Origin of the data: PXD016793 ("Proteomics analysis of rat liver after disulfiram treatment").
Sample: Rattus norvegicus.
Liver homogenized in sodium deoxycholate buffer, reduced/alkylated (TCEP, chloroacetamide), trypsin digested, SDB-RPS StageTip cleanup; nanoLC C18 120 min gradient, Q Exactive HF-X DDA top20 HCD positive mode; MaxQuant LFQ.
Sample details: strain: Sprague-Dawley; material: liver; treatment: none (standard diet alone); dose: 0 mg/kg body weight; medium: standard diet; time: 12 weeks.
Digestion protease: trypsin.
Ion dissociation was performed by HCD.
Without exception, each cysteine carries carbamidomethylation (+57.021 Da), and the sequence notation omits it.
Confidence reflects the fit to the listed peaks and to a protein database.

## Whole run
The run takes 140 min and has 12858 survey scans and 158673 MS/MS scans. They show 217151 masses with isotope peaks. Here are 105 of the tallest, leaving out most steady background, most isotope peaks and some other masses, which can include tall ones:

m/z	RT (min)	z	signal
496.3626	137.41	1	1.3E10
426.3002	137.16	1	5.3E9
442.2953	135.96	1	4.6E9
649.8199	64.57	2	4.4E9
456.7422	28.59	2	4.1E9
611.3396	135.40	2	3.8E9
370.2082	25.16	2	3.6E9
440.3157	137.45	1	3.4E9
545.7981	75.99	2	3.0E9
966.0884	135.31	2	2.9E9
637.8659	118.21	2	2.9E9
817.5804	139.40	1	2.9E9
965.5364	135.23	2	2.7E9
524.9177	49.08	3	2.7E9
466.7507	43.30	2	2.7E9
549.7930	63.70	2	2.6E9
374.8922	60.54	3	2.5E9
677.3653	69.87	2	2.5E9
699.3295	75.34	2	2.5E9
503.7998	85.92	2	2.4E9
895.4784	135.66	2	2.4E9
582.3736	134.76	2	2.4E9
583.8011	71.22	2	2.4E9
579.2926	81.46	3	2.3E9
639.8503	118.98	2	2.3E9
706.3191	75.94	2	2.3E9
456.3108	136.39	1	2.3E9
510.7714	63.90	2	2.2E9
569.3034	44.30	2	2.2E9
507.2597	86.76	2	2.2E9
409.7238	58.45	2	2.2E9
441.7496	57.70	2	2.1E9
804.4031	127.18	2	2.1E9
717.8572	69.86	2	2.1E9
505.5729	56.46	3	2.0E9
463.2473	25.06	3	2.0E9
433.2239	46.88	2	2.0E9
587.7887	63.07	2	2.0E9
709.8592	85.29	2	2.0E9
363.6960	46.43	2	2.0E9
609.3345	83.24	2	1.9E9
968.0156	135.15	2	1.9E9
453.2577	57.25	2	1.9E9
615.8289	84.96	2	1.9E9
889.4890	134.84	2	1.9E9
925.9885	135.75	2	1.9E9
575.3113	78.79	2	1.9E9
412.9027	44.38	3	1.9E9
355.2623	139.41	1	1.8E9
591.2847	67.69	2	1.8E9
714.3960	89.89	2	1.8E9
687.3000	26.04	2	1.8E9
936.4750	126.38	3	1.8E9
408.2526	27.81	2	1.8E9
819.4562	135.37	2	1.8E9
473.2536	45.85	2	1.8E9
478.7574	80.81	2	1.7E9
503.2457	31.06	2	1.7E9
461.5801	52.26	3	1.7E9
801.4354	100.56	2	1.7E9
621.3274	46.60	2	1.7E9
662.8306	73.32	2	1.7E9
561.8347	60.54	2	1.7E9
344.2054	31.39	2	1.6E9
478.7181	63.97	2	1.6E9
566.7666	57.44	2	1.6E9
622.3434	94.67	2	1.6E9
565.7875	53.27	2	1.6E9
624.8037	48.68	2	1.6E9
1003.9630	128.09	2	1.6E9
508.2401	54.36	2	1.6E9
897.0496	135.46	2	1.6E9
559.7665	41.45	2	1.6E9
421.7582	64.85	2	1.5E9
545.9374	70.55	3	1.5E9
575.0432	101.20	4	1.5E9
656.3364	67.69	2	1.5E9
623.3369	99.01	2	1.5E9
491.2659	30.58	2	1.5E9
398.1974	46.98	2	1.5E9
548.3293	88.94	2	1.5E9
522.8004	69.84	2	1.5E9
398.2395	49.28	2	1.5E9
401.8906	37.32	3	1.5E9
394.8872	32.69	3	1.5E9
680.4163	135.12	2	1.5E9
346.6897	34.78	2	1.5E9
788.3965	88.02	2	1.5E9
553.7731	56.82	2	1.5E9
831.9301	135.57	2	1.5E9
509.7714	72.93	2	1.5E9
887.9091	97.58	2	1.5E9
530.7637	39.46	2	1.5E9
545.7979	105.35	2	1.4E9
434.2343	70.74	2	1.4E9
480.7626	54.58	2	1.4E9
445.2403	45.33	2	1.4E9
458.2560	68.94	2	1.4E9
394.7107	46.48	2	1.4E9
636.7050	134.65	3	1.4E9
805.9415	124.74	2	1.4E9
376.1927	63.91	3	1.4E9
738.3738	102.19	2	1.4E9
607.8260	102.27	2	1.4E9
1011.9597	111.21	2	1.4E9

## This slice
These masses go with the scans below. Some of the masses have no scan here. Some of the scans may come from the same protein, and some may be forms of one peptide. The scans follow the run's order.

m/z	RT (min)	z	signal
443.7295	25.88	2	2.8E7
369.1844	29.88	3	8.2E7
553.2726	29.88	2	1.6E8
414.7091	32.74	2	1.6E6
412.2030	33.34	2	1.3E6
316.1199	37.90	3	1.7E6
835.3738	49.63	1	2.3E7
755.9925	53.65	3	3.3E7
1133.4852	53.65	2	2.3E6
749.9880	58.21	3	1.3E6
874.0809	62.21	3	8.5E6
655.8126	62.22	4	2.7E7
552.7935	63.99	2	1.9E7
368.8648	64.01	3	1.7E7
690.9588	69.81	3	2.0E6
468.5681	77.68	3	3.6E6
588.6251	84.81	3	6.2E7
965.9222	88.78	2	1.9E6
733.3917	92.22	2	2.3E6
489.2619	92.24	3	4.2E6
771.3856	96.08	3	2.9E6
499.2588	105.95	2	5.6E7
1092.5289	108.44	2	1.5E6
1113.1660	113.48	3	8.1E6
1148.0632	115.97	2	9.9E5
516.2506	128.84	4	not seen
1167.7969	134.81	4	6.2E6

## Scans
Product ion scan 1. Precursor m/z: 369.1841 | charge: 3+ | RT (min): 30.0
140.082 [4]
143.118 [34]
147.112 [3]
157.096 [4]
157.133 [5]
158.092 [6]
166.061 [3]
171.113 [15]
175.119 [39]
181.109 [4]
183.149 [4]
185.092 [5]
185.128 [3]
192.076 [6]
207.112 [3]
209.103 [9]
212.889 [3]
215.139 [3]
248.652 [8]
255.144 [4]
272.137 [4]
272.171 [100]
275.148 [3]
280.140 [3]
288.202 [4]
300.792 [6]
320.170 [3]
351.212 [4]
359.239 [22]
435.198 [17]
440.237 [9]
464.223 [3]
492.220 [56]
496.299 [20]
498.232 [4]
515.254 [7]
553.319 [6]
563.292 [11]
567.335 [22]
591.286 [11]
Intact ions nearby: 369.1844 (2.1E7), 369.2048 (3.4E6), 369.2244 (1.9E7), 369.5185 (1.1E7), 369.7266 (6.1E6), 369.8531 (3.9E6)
Likeliest peptide: RYDGVQDPR
ID confidence: 0.99
Protein: Membrane-associated progesterone receptor component 1 (Pgrmc1, P70580)
Identified fragments:
272.171: y_2
492.220: b_4
175.119: y_1
435.198: b_3
591.286: b_5
563.292: a_5
515.254: y_4
158.092: y_1-NH3
498.232: y_4-NH3
255.144: y_2-NH3
157.096: internal GV
320.170: b_2
464.223: a_4

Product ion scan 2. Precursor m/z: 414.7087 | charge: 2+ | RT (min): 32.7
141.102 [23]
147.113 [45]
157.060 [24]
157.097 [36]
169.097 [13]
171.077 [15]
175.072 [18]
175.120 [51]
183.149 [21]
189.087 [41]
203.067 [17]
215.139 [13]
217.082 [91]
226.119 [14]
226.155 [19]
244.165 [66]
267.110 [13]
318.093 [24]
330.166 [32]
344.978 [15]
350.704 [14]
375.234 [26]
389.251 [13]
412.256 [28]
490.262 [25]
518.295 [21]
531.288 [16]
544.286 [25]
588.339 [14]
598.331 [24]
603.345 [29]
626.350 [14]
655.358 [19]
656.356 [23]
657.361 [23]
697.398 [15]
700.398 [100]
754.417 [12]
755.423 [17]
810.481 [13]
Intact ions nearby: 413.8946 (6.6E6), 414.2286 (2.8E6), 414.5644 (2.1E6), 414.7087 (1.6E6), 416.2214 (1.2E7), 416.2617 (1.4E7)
Likeliest peptide: SDDVPAPK
ID confidence: 0.99
Protein: Fibronectin (Fn1, P04937)
Identified fragments:
244.165: y_2
147.113: y_1
412.256: y_4
318.093: b_3
226.155: y_2-H2O
175.072: a_2
203.067: b_2
626.350: y_6

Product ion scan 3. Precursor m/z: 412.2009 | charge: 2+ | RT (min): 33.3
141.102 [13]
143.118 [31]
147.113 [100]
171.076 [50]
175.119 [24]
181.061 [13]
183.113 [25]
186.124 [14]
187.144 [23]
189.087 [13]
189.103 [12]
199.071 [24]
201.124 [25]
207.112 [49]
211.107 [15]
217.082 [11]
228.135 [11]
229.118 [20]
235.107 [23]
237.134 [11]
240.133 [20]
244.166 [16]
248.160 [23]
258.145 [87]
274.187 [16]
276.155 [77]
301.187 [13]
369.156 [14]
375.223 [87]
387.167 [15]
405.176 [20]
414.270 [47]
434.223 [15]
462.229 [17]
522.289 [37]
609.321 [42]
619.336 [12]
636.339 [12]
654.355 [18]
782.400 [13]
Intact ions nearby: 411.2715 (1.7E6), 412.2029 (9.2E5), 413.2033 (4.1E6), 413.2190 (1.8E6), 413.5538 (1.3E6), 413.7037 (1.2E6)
Likeliest peptide: unassigned

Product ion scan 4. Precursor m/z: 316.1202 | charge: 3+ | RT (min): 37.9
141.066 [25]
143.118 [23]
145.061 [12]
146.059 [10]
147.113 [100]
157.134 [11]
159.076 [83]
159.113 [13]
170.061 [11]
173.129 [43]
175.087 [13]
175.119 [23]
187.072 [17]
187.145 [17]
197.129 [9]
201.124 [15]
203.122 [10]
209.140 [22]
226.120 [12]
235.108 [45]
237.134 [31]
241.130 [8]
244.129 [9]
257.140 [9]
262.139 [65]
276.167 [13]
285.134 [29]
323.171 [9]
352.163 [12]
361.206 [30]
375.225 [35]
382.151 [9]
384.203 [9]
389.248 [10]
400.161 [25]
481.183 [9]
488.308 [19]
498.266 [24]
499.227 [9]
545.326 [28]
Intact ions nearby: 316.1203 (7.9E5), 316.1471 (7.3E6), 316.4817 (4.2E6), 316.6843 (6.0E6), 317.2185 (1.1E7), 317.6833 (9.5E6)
Likeliest peptide: no confident match

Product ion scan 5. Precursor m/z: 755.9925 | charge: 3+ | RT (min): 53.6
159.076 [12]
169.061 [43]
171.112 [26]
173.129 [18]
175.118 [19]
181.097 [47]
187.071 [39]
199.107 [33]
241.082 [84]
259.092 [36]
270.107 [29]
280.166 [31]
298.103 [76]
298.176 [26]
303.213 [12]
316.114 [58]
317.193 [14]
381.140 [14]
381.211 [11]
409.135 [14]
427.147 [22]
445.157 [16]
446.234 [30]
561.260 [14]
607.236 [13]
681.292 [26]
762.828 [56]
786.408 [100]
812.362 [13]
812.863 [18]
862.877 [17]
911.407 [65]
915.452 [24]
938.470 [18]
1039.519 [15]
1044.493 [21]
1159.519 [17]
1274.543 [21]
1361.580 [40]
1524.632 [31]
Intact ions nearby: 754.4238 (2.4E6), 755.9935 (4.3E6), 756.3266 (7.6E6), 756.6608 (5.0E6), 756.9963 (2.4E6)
Likeliest peptide: EGEEPTVYSDDEEPKDEAAR
ID confidence: 0.99
Protein: Membrane-associated progesterone receptor component 1 (Pgrmc1, P70580)
Identified fragments:
786.408: y_7
241.082: internal EE-H2O
298.103: b_3-H2O
911.407: y_16++
316.114: b_3
762.828: y_13++
181.097: internal PT-H2O
169.061: b_2-H2O
1361.580: y_12
187.071: b_2
259.092: internal EE
199.107: internal PT
280.166: internal PTV-H2O
1524.632: y_13
446.234: y_4
298.176: internal PTV
681.292: y_12++
171.112: internal PT-CO
915.452: y_8
427.147: b_4-H2O
1044.493: y_9
1274.543: y_11
175.118: y_1
812.863: y_14++ isotope
1159.519: y_10
862.877: y_15++
445.157: b_4
561.260: y_5
317.193: y_3
812.362: y_14++
159.076: a_2

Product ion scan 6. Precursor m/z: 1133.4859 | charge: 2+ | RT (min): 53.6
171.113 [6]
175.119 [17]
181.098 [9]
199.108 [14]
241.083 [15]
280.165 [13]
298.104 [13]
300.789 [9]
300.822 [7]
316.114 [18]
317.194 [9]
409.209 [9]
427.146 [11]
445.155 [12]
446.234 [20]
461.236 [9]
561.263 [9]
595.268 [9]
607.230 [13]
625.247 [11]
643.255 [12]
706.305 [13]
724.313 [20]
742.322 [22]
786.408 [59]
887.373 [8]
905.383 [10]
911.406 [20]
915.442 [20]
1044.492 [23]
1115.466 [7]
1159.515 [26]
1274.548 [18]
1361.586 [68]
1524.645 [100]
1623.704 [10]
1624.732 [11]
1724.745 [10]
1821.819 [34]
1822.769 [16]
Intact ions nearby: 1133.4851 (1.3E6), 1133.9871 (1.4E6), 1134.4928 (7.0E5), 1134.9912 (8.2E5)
Same neutral mass as scan 5, in a different charge state and at about the same time. Recurring here: that scan's y_7, y_8, y_9, y_10, y_11, y_12, y_13 and y_16++.
Likeliest peptide: EGEEPTVYSDDEEPKDEAAR
ID confidence: 0.99
Protein: Membrane-associated progesterone receptor component 1 (Pgrmc1, P70580)
Identified fragments:
1524.645: y_13
1361.586: y_12
786.408: y_7
1821.819: y_16
1159.515: y_10
1044.492: y_9
742.322: b_7
911.406: y_16++
724.313: b_7-H2O
915.442: y_8
446.234: y_4
1274.548: y_11
316.114: b_3
175.119: y_1
199.108: internal PT
298.104: b_3-H2O
445.155: b_4
643.255: b_6
427.146: b_4-H2O
625.247: b_6-H2O
1623.704: y_14
1724.745: y_15
905.383: b_8
181.098: internal PT-H2O
317.194: y_3
461.236: internal PTVY
561.263: y_5
887.373: b_8-H2O
171.113: internal PT-CO

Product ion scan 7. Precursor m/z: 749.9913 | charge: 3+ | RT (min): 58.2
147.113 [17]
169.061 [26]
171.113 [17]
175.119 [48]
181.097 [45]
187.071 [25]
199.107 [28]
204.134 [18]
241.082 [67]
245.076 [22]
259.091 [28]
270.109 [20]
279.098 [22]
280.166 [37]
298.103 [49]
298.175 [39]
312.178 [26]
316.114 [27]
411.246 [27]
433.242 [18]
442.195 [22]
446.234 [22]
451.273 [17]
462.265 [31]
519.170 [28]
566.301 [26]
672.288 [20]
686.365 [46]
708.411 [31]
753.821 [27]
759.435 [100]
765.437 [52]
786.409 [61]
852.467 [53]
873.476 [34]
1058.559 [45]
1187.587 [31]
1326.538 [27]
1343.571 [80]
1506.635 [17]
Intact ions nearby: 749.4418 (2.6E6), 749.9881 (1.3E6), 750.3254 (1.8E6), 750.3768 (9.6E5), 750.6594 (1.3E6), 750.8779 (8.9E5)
Likeliest peptide: EGEEPTVYSD(-18.01)DEEPKDEAAR
ID confidence: 0.15
Next best: EGEEPTVYSDD(-18.01)EEPKDEAAR (prob. 0.15)
Positional isomers that this scan does not fully resolve.
Protein: Membrane-associated progesterone receptor component 1 (Pgrmc1, P70580), if the peptide is right
Identified fragments (top candidate):
1343.571: y_12
786.409: y_7
298.103: b_3-H2O
175.119: y_1
298.175: internal PTV
280.166: internal PTV-H2O
753.821: y_13++
316.114: b_3
1326.538: y_12-NH3
169.061: b_2-H2O
187.071: b_2
446.234: y_4
672.288: y_12++
1506.635: y_13

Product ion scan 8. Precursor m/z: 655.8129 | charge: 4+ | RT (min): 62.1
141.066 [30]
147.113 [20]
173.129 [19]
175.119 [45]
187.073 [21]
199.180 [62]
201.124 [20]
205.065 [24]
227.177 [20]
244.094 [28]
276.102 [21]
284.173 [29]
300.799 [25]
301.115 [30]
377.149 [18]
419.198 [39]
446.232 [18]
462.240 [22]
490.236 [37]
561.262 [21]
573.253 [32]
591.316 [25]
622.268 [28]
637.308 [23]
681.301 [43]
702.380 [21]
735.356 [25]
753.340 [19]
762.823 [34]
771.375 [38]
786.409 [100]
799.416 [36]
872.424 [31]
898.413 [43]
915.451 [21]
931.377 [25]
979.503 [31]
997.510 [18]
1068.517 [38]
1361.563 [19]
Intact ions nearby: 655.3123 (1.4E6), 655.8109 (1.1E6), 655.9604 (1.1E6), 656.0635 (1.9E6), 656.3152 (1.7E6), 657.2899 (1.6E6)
Relative to scan 6, this peptide measures about 354.27 Da heavier. Recurring here: scan 6's y_1, y_4, y_5, y_7, y_8 and y_12. Moved by the same mass: that scan's b_4 to 799.416 (b_7 here), b_6 to 997.510 (b_9 here).
Likeliest peptide: LLKEGEEPTVYSDDEEPKDEAAR
ID confidence: 0.90
Protein: Membrane-associated progesterone receptor component 1 (Pgrmc1, P70580)
Identified fragments:
786.409: y_7
199.180: a_2
175.119: y_1
681.301: y_12++
898.413: y_8-NH3
799.416: b_7
762.823: y_13++
979.503: b_9-H2O
187.073: internal EG
915.451: y_8
561.262: y_5
227.177: b_2
201.124: internal TV
173.129: internal TV-CO
1361.563: y_12
446.232: y_4
997.510: b_9

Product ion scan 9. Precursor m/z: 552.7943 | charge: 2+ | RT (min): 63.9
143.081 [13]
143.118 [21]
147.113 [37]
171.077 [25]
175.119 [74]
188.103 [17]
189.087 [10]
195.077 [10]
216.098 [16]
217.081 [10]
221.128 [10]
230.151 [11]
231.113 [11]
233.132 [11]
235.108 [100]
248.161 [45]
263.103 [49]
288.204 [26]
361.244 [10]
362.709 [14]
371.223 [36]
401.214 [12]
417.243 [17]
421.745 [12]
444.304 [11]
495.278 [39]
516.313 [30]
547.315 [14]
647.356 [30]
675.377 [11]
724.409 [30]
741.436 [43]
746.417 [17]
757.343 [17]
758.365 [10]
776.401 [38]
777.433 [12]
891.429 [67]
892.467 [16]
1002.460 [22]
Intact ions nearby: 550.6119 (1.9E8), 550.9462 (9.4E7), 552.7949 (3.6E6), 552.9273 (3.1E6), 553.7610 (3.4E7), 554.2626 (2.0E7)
Likeliest peptide: DFTPAELRR
ID confidence: 0.99
Protein: Membrane-associated progesterone receptor component 1 (Pgrmc1, P70580)
Identified fragments:
235.108: a_2
175.119: y_1
263.103: b_2
741.436: y_6
495.278: y_8++
371.223: y_6++
724.409: y_6-NH3
362.709: y_6-NH3++
421.745: y_7++
444.304: y_3
Probably co-isolated: NTDEMVELR (2+, m/z 553.76): b_2 216.098, y_2 288.204, y_3 417.243, y_4 516.313, y_5 647.356, y_6 776.401, y_7 891.429

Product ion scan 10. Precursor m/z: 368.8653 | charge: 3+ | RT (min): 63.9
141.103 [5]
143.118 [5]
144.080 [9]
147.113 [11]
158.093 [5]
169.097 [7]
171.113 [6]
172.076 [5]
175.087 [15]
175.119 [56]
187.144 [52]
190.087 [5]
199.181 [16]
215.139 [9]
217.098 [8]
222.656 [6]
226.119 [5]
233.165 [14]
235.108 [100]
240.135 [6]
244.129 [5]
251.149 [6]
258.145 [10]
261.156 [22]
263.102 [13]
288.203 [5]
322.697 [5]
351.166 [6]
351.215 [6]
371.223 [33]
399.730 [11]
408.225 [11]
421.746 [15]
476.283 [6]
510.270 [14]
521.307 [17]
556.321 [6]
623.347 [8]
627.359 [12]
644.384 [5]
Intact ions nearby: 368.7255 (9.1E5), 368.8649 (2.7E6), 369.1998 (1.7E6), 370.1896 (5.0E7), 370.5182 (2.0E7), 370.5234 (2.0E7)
The same neutral mass as scan 9, at another charge and at about the same time. Shared peaks include that scan's b_2, y_1, y_6++ and y_7++.
Likeliest peptide: DFTPAELRR
ID confidence: 0.99
Protein: Membrane-associated progesterone receptor component 1 (Pgrmc1, P70580)
Identified fragments:
235.108: a_2
175.119: y_1
371.223: y_6++
421.746: y_7++
263.102: b_2
627.359: y_5-NH3
169.097: internal PA
556.321: y_4-NH3
222.656: y_3++
158.093: y_1-NH3
141.103: internal PA-CO
644.384: y_5
322.697: y_5++

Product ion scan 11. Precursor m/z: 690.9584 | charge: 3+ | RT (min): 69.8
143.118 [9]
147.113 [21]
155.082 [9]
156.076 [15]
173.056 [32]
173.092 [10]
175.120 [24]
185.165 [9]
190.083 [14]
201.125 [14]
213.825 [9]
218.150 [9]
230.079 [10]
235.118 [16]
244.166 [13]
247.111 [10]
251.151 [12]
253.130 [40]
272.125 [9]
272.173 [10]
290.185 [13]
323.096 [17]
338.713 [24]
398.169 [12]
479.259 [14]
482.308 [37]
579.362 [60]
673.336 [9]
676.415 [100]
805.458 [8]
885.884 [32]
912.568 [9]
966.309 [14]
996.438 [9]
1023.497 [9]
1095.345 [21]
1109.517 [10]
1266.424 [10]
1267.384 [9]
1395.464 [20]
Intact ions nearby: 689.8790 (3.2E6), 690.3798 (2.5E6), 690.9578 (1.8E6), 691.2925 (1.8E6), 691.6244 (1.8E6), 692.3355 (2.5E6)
Likeliest peptide: GDQPGASGDNDDDEPPPLPR plus a sodium ion in place of a proton (+21.982 Da), site not determined
ID confidence: 0.40
Protein: Membrane-associated progesterone receptor component 1 (Pgrmc1, P70580), if the peptide is right
Identified fragments:
676.415: y_6
579.362: y_5
482.308: y_4
885.884: y_17++
173.056: b_2
175.120: y_1
338.713: y_6++
1395.464: b_14
290.185: y_5++
398.169: b_4
230.079: internal ND
1266.424: b_13
272.173: y_2
155.082: internal PG
805.458: y_7

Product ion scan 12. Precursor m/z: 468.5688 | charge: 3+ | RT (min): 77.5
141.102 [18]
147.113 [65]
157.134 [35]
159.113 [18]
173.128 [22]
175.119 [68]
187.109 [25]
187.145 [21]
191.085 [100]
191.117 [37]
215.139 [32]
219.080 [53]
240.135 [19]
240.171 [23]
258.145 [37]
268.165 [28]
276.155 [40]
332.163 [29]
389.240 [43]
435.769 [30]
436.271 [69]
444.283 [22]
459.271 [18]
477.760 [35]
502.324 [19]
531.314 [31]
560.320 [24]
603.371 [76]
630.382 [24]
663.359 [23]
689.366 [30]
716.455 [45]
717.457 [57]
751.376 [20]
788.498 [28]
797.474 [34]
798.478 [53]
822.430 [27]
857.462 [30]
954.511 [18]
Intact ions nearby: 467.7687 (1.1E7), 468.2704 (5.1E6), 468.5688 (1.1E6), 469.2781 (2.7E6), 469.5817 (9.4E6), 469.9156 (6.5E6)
Likeliest peptide: AFCAPPAYLTHR
ID confidence: 0.90
Protein: NADH dehydrogenase [ubiquinone] 1 beta subcomplex subunit 9 (Ndufb9, B5DER0)
Identified fragments:
175.119: y_1
191.117: a_2
477.760: y_8++
857.462: y_7
689.366: y_5
954.511: y_8
Probably co-isolated: M(+15.99)AITLLEK (2+, m/z 467.77): y_1 147.113, b_2 219.080, y_2 276.155, b_3 332.163, y_3 389.240, y_4 502.324, y_5 603.371, y_6 716.455

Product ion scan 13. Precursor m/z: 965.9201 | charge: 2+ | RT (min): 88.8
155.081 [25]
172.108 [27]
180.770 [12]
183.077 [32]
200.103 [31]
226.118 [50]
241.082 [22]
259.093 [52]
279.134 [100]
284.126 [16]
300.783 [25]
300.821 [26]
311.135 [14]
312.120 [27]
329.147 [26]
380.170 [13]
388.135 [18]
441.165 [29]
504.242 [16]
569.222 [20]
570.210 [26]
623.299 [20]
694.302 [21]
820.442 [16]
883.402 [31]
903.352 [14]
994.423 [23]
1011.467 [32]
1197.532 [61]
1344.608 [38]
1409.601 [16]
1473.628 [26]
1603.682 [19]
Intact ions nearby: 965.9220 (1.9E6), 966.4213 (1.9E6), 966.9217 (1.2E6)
Likeliest peptide: QAEEEFWQNQHPQPY
ID confidence: 0.99
Protein: NADH dehydrogenase [ubiquinone] 1 beta subcomplex subunit 9 (Ndufb9, B5DER0)
Identified fragments:
279.134: y_2
1197.532: y_9
259.093: internal EE
226.118: internal PQ
1344.608: y_10
1011.467: y_8
183.077: b_2-NH3
200.103: b_2
883.402: y_7
441.165: b_4-NH3
312.120: b_3-NH3
172.108: a_2
570.210: b_5-NH3
1473.628: y_11
329.147: b_3
994.423: y_8-NH3
241.082: internal EE-H2O
569.222: b_5-H2O
388.135: internal EEE
1409.601: b_11-H2O
504.242: y_4
903.352: b_7-NH3
311.135: b_3-H2O
380.170: internal NQH

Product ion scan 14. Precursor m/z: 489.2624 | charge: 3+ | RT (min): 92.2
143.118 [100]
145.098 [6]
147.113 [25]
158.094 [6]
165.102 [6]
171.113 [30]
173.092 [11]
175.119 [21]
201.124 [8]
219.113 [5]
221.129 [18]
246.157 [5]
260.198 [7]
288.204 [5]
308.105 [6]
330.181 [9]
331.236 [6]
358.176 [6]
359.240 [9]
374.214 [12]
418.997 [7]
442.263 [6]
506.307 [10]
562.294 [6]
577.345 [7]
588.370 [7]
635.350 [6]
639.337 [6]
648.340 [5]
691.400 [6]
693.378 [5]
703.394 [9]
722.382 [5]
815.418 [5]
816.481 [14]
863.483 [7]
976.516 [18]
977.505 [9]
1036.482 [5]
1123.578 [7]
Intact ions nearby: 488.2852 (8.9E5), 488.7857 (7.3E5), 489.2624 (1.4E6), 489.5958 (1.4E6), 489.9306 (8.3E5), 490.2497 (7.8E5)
Likeliest peptide: GLATFCLDKEALK
ID confidence: 0.99
Protein: Membrane-associated progesterone receptor component 1 (Pgrmc1, P70580)
Identified fragments:
143.118: a_2
171.113: b_2
147.113: y_1
976.516: y_8
816.481: y_7
173.092: internal AT
703.394: y_6
260.198: y_2
1123.578: y_9
588.370: y_5
331.236: y_3
145.098: internal AT-CO
562.294: y_9++
308.105: internal FC
639.337: y_11-H2O++
442.263: y_4-H2O
648.340: y_11++

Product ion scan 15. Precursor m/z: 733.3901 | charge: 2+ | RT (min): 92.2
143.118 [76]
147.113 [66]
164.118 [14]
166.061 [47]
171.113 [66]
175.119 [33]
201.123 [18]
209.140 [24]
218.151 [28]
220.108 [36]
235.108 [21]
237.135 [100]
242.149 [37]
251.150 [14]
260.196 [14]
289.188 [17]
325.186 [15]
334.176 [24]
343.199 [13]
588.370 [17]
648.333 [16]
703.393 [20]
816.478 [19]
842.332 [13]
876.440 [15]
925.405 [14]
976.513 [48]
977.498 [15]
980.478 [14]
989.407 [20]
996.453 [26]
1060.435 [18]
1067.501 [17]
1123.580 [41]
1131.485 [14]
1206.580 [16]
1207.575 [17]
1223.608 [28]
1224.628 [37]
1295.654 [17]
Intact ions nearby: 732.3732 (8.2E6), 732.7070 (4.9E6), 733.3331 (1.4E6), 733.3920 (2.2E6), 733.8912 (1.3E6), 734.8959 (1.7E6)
The same neutral mass as scan 14, at another charge and at about the same time. The peaks in common include scan 14's y_1, y_2, y_5, y_6, y_7, y_8, y_9 and y_11++.
Likeliest peptide: GLATFCLDKEALK
ID confidence: 0.99
Protein: Membrane-associated progesterone receptor component 1 (Pgrmc1, P70580)
Identified fragments:
143.118: a_2
171.113: b_2
147.113: y_1
976.513: y_8
1123.580: y_9
1224.628: y_10
242.149: b_3
703.393: y_6
816.478: y_7
1207.575: b_11 isotope
588.370: y_5
1295.654: y_11
648.333: y_11++
1206.580: b_11
325.186: b_4-H2O
260.196: y_2
343.199: b_4

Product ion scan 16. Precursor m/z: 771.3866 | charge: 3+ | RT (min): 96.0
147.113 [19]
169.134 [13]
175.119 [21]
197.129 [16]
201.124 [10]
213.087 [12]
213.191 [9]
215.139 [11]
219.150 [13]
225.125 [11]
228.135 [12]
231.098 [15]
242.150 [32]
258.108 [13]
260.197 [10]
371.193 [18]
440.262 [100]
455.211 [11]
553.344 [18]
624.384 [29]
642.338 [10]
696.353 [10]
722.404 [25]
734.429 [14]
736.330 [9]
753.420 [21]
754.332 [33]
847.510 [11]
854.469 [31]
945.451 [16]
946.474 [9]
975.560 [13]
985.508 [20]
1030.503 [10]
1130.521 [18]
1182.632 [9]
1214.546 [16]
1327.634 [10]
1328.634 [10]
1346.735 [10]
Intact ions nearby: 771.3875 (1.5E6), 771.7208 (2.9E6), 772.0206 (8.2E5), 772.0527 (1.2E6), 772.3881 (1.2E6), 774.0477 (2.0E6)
Likeliest peptide: KQLEEETSPDGIMTEALPPAR
ID confidence: 0.90
Protein: NADH dehydrogenase [ubiquinone] 1 beta subcomplex subunit 9 (Ndufb9, B5DER0)
Identified fragments:
440.262: y_4
242.150: internal QL
854.469: y_8
624.384: y_6
175.119: y_1
753.420: y_7
985.508: y_9
371.193: internal QLE
553.344: y_5
1214.546: b_11
945.451: b_8
231.098: internal ET
213.087: internal PD
1328.634: b_12 isotope
1327.634: b_12

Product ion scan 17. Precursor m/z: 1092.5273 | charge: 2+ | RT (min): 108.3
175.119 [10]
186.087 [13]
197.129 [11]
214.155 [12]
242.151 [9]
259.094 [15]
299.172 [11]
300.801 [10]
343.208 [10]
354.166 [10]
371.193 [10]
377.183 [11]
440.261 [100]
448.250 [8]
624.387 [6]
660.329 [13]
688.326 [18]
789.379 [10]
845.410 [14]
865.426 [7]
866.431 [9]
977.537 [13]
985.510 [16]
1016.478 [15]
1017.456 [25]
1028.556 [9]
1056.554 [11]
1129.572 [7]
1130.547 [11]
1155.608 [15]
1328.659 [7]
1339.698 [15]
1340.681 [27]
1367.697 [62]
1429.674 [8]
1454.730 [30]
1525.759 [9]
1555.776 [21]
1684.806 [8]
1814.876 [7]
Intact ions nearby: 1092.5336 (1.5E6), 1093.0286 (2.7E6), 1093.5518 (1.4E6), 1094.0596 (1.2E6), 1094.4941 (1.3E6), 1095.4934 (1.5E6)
Relative to scan 16, this peptide measures about 128.10 Da lighter. Recurring here: scan 16's y_1, y_4, y_6 and y_9.
Likeliest peptide: QLEEETSPDGIMTEALPPAR
ID confidence: 0.99
Protein: NADH dehydrogenase [ubiquinone] 1 beta subcomplex subunit 9 (Ndufb9, B5DER0)
Identified fragments:
440.261: y_4
1367.697: y_13
1454.730: y_14
1555.776: y_15
985.510: y_9
259.094: internal EE
1155.608: y_11
214.155: a_2
354.166: b_3-NH3
343.208: y_3
175.119: y_1
371.193: b_3
242.151: b_2
1684.806: y_16
624.387: y_6

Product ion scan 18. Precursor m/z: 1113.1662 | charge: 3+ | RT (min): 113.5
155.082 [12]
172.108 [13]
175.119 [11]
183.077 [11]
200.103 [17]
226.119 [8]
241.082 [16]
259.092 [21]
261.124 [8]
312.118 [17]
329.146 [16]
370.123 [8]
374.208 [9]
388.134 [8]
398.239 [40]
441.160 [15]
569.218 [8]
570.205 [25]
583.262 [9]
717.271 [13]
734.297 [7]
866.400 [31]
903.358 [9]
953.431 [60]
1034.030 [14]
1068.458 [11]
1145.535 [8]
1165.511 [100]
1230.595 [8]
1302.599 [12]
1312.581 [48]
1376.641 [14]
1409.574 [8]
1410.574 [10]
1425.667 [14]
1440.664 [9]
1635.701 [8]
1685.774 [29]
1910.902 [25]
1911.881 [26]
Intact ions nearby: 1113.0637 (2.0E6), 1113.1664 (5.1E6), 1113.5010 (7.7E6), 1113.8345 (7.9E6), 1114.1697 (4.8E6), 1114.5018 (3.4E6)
Relative to scan 13, this peptide measures about 1406.65 Da heavier. Shared peaks include that scan's b_2 and b_3. Moved by the same mass: that scan's y_2 to 1685.774 (y_15 here), y_4 to 1910.902 (y_17 here).
Likeliest peptide: QAEEEFWQNQHPQPYIFPDSPGGTSYER
ID confidence: 0.99
Protein: NADH dehydrogenase [ubiquinone] 1 beta subcomplex subunit 9 (Ndufb9, B5DER0)
Identified fragments:
1165.511: y_11
953.431: y_9
1312.581: y_12
866.400: y_8
1685.774: y_15
1910.902: y_17
570.205: b_5-NH3
259.092: internal EE
200.103: b_2
312.118: b_3-NH3
241.082: internal EE-H2O
329.146: b_3
441.160: b_4-NH3
1425.667: y_13
717.271: b_6-NH3
172.108: a_2
1302.599: y_22++
155.082: internal PG
1068.458: y_10
183.077: b_2-NH3
175.119: y_1
1410.574: b_11-NH3
1440.664: y_24++
374.208: internal PYI
903.358: b_7-NH3
583.262: y_11++
226.119: internal PQ
1409.574: b_11-H2O
569.218: b_5-H2O
1145.535: y_20++
261.124: internal PY
388.134: internal EEE
1635.701: b_13-NH3
370.123: internal EEE-H2O
734.297: b_6

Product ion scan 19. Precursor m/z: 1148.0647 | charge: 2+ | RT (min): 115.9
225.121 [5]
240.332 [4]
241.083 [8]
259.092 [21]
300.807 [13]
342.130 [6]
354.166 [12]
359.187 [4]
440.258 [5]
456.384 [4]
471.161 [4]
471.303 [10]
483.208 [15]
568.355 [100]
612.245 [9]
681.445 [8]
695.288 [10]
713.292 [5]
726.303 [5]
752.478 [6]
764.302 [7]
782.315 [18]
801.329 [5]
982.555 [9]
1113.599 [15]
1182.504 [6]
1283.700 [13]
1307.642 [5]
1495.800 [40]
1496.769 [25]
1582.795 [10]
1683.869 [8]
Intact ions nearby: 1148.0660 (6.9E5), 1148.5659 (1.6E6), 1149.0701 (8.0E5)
Likeliest peptide: (-17.03)-QLEEETSPDGIMTEALPPARK
ID confidence: 0.99
Protein: NADH dehydrogenase [ubiquinone] 1 beta subcomplex subunit 9 (Ndufb9, B5DER0)
Identified fragments:
568.355: y_5
1495.800: y_14
259.092: internal EE
782.315: b_7-H2O
1113.599: y_10
483.208: b_4
1283.700: y_12
354.166: b_3
695.288: b_6-H2O
1582.795: y_15
471.303: y_4
982.555: y_9
612.245: b_5
241.083: internal EE-H2O
1683.869: y_16
681.445: y_6
752.478: y_7
1182.504: b_11
713.292: b_6
225.121: b_2

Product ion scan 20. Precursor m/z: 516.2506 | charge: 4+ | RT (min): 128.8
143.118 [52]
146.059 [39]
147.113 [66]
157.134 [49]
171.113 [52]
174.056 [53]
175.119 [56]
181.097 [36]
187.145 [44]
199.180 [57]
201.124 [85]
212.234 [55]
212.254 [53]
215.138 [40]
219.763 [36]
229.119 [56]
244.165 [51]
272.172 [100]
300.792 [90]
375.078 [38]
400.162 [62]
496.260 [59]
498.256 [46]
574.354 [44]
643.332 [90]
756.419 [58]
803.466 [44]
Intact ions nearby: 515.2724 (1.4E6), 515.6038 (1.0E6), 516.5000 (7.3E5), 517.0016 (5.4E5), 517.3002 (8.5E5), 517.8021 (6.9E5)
Likeliest peptide: none found

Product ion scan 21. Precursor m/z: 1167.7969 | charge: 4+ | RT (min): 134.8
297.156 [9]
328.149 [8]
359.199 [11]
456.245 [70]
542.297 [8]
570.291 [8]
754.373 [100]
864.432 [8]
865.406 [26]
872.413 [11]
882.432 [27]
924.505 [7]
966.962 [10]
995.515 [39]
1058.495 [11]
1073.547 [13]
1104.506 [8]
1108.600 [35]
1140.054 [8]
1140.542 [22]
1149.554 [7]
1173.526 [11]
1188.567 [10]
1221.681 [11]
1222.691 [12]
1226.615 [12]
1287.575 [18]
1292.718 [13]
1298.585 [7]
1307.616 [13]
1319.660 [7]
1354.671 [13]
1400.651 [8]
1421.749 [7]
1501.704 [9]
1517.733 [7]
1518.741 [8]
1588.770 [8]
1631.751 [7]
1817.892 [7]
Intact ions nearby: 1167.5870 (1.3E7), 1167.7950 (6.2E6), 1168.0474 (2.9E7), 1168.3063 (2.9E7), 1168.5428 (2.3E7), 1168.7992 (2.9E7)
Likeliest peptide: GLATFCLDKEALKDEYDDLSDLTPAQQETLNDWDSQFTFK
ID confidence: 0.60
Protein: Membrane-associated progesterone receptor component 1 (Pgrmc1, P70580), if the peptide is right
Identified fragments:
1287.575: y_10
1307.616: b_23++
1173.526: y_9
1058.495: y_8
872.413: y_7
1188.567: b_11-H2O
1501.704: y_12
542.297: y_4
1400.651: y_11
1319.660: b_12

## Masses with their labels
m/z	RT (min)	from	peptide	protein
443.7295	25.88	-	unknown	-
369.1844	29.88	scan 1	RYDGVQDPR	Pgrmc1
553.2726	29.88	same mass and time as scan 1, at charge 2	RYDGVQDPR	Pgrmc1
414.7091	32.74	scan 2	SDDVPAPK	Fn1
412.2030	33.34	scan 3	unknown	-
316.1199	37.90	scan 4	unknown	-
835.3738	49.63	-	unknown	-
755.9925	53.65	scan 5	EGEEPTVYSDDEEPKDEAAR	Pgrmc1
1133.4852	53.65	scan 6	EGEEPTVYSDDEEPKDEAAR	Pgrmc1
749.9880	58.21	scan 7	EGEEPTVYSD(-18.01)DEEPKDEAAR (only a guess)	Pgrmc1, if the peptide is right
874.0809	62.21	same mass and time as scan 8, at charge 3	LLKEGEEPTVYSDDEEPKDEAAR	Pgrmc1
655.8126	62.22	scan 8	LLKEGEEPTVYSDDEEPKDEAAR	Pgrmc1
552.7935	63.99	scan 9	DFTPAELRR	Pgrmc1
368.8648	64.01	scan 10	DFTPAELRR	Pgrmc1
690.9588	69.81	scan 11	GDQPGASGDNDDDEPPPLPR, carrying a sodium ion in place of a proton (+21.982 Da) at an undetermined site (only a guess)	Pgrmc1, if the peptide is right
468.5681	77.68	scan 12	AFCAPPAYLTHR	Ndufb9
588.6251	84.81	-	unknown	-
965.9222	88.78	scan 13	QAEEEFWQNQHPQPY	Ndufb9
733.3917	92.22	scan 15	GLATFCLDKEALK	Pgrmc1
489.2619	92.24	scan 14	GLATFCLDKEALK	Pgrmc1
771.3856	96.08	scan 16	KQLEEETSPDGIMTEALPPAR	Ndufb9
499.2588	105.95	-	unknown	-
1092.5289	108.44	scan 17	QLEEETSPDGIMTEALPPAR	Ndufb9
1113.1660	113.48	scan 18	QAEEEFWQNQHPQPYIFPDSPGGTSYER	Ndufb9
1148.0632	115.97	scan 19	(-17.03)-QLEEETSPDGIMTEALPPARK	Ndufb9
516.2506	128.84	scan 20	unknown	-
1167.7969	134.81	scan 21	GLATFCLDKEALKDEYDDLSDLTPAQQETLNDWDSQFTFK (uncertain)	Pgrmc1, if the peptide is right

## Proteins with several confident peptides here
- Scans 1, 5, 6, 8, 9, 10, 14 and 15: 5 peptides of Membrane-associated progesterone receptor component 1 (Pgrmc1, P70580). These scans cover residues 72-88, 124-136 and 170-192 of its 195 residues. Scans 7, 11 and 21 may belong here too.
- Scans 12, 13, 16, 17, 18 and 19: 6 peptides of NADH dehydrogenase [ubiquinone] 1 beta subcomplex subunit 9 (Ndufb9, B5DER0). These scans cover residues 2-13, 66-93 and 138-159 of its 179 residues.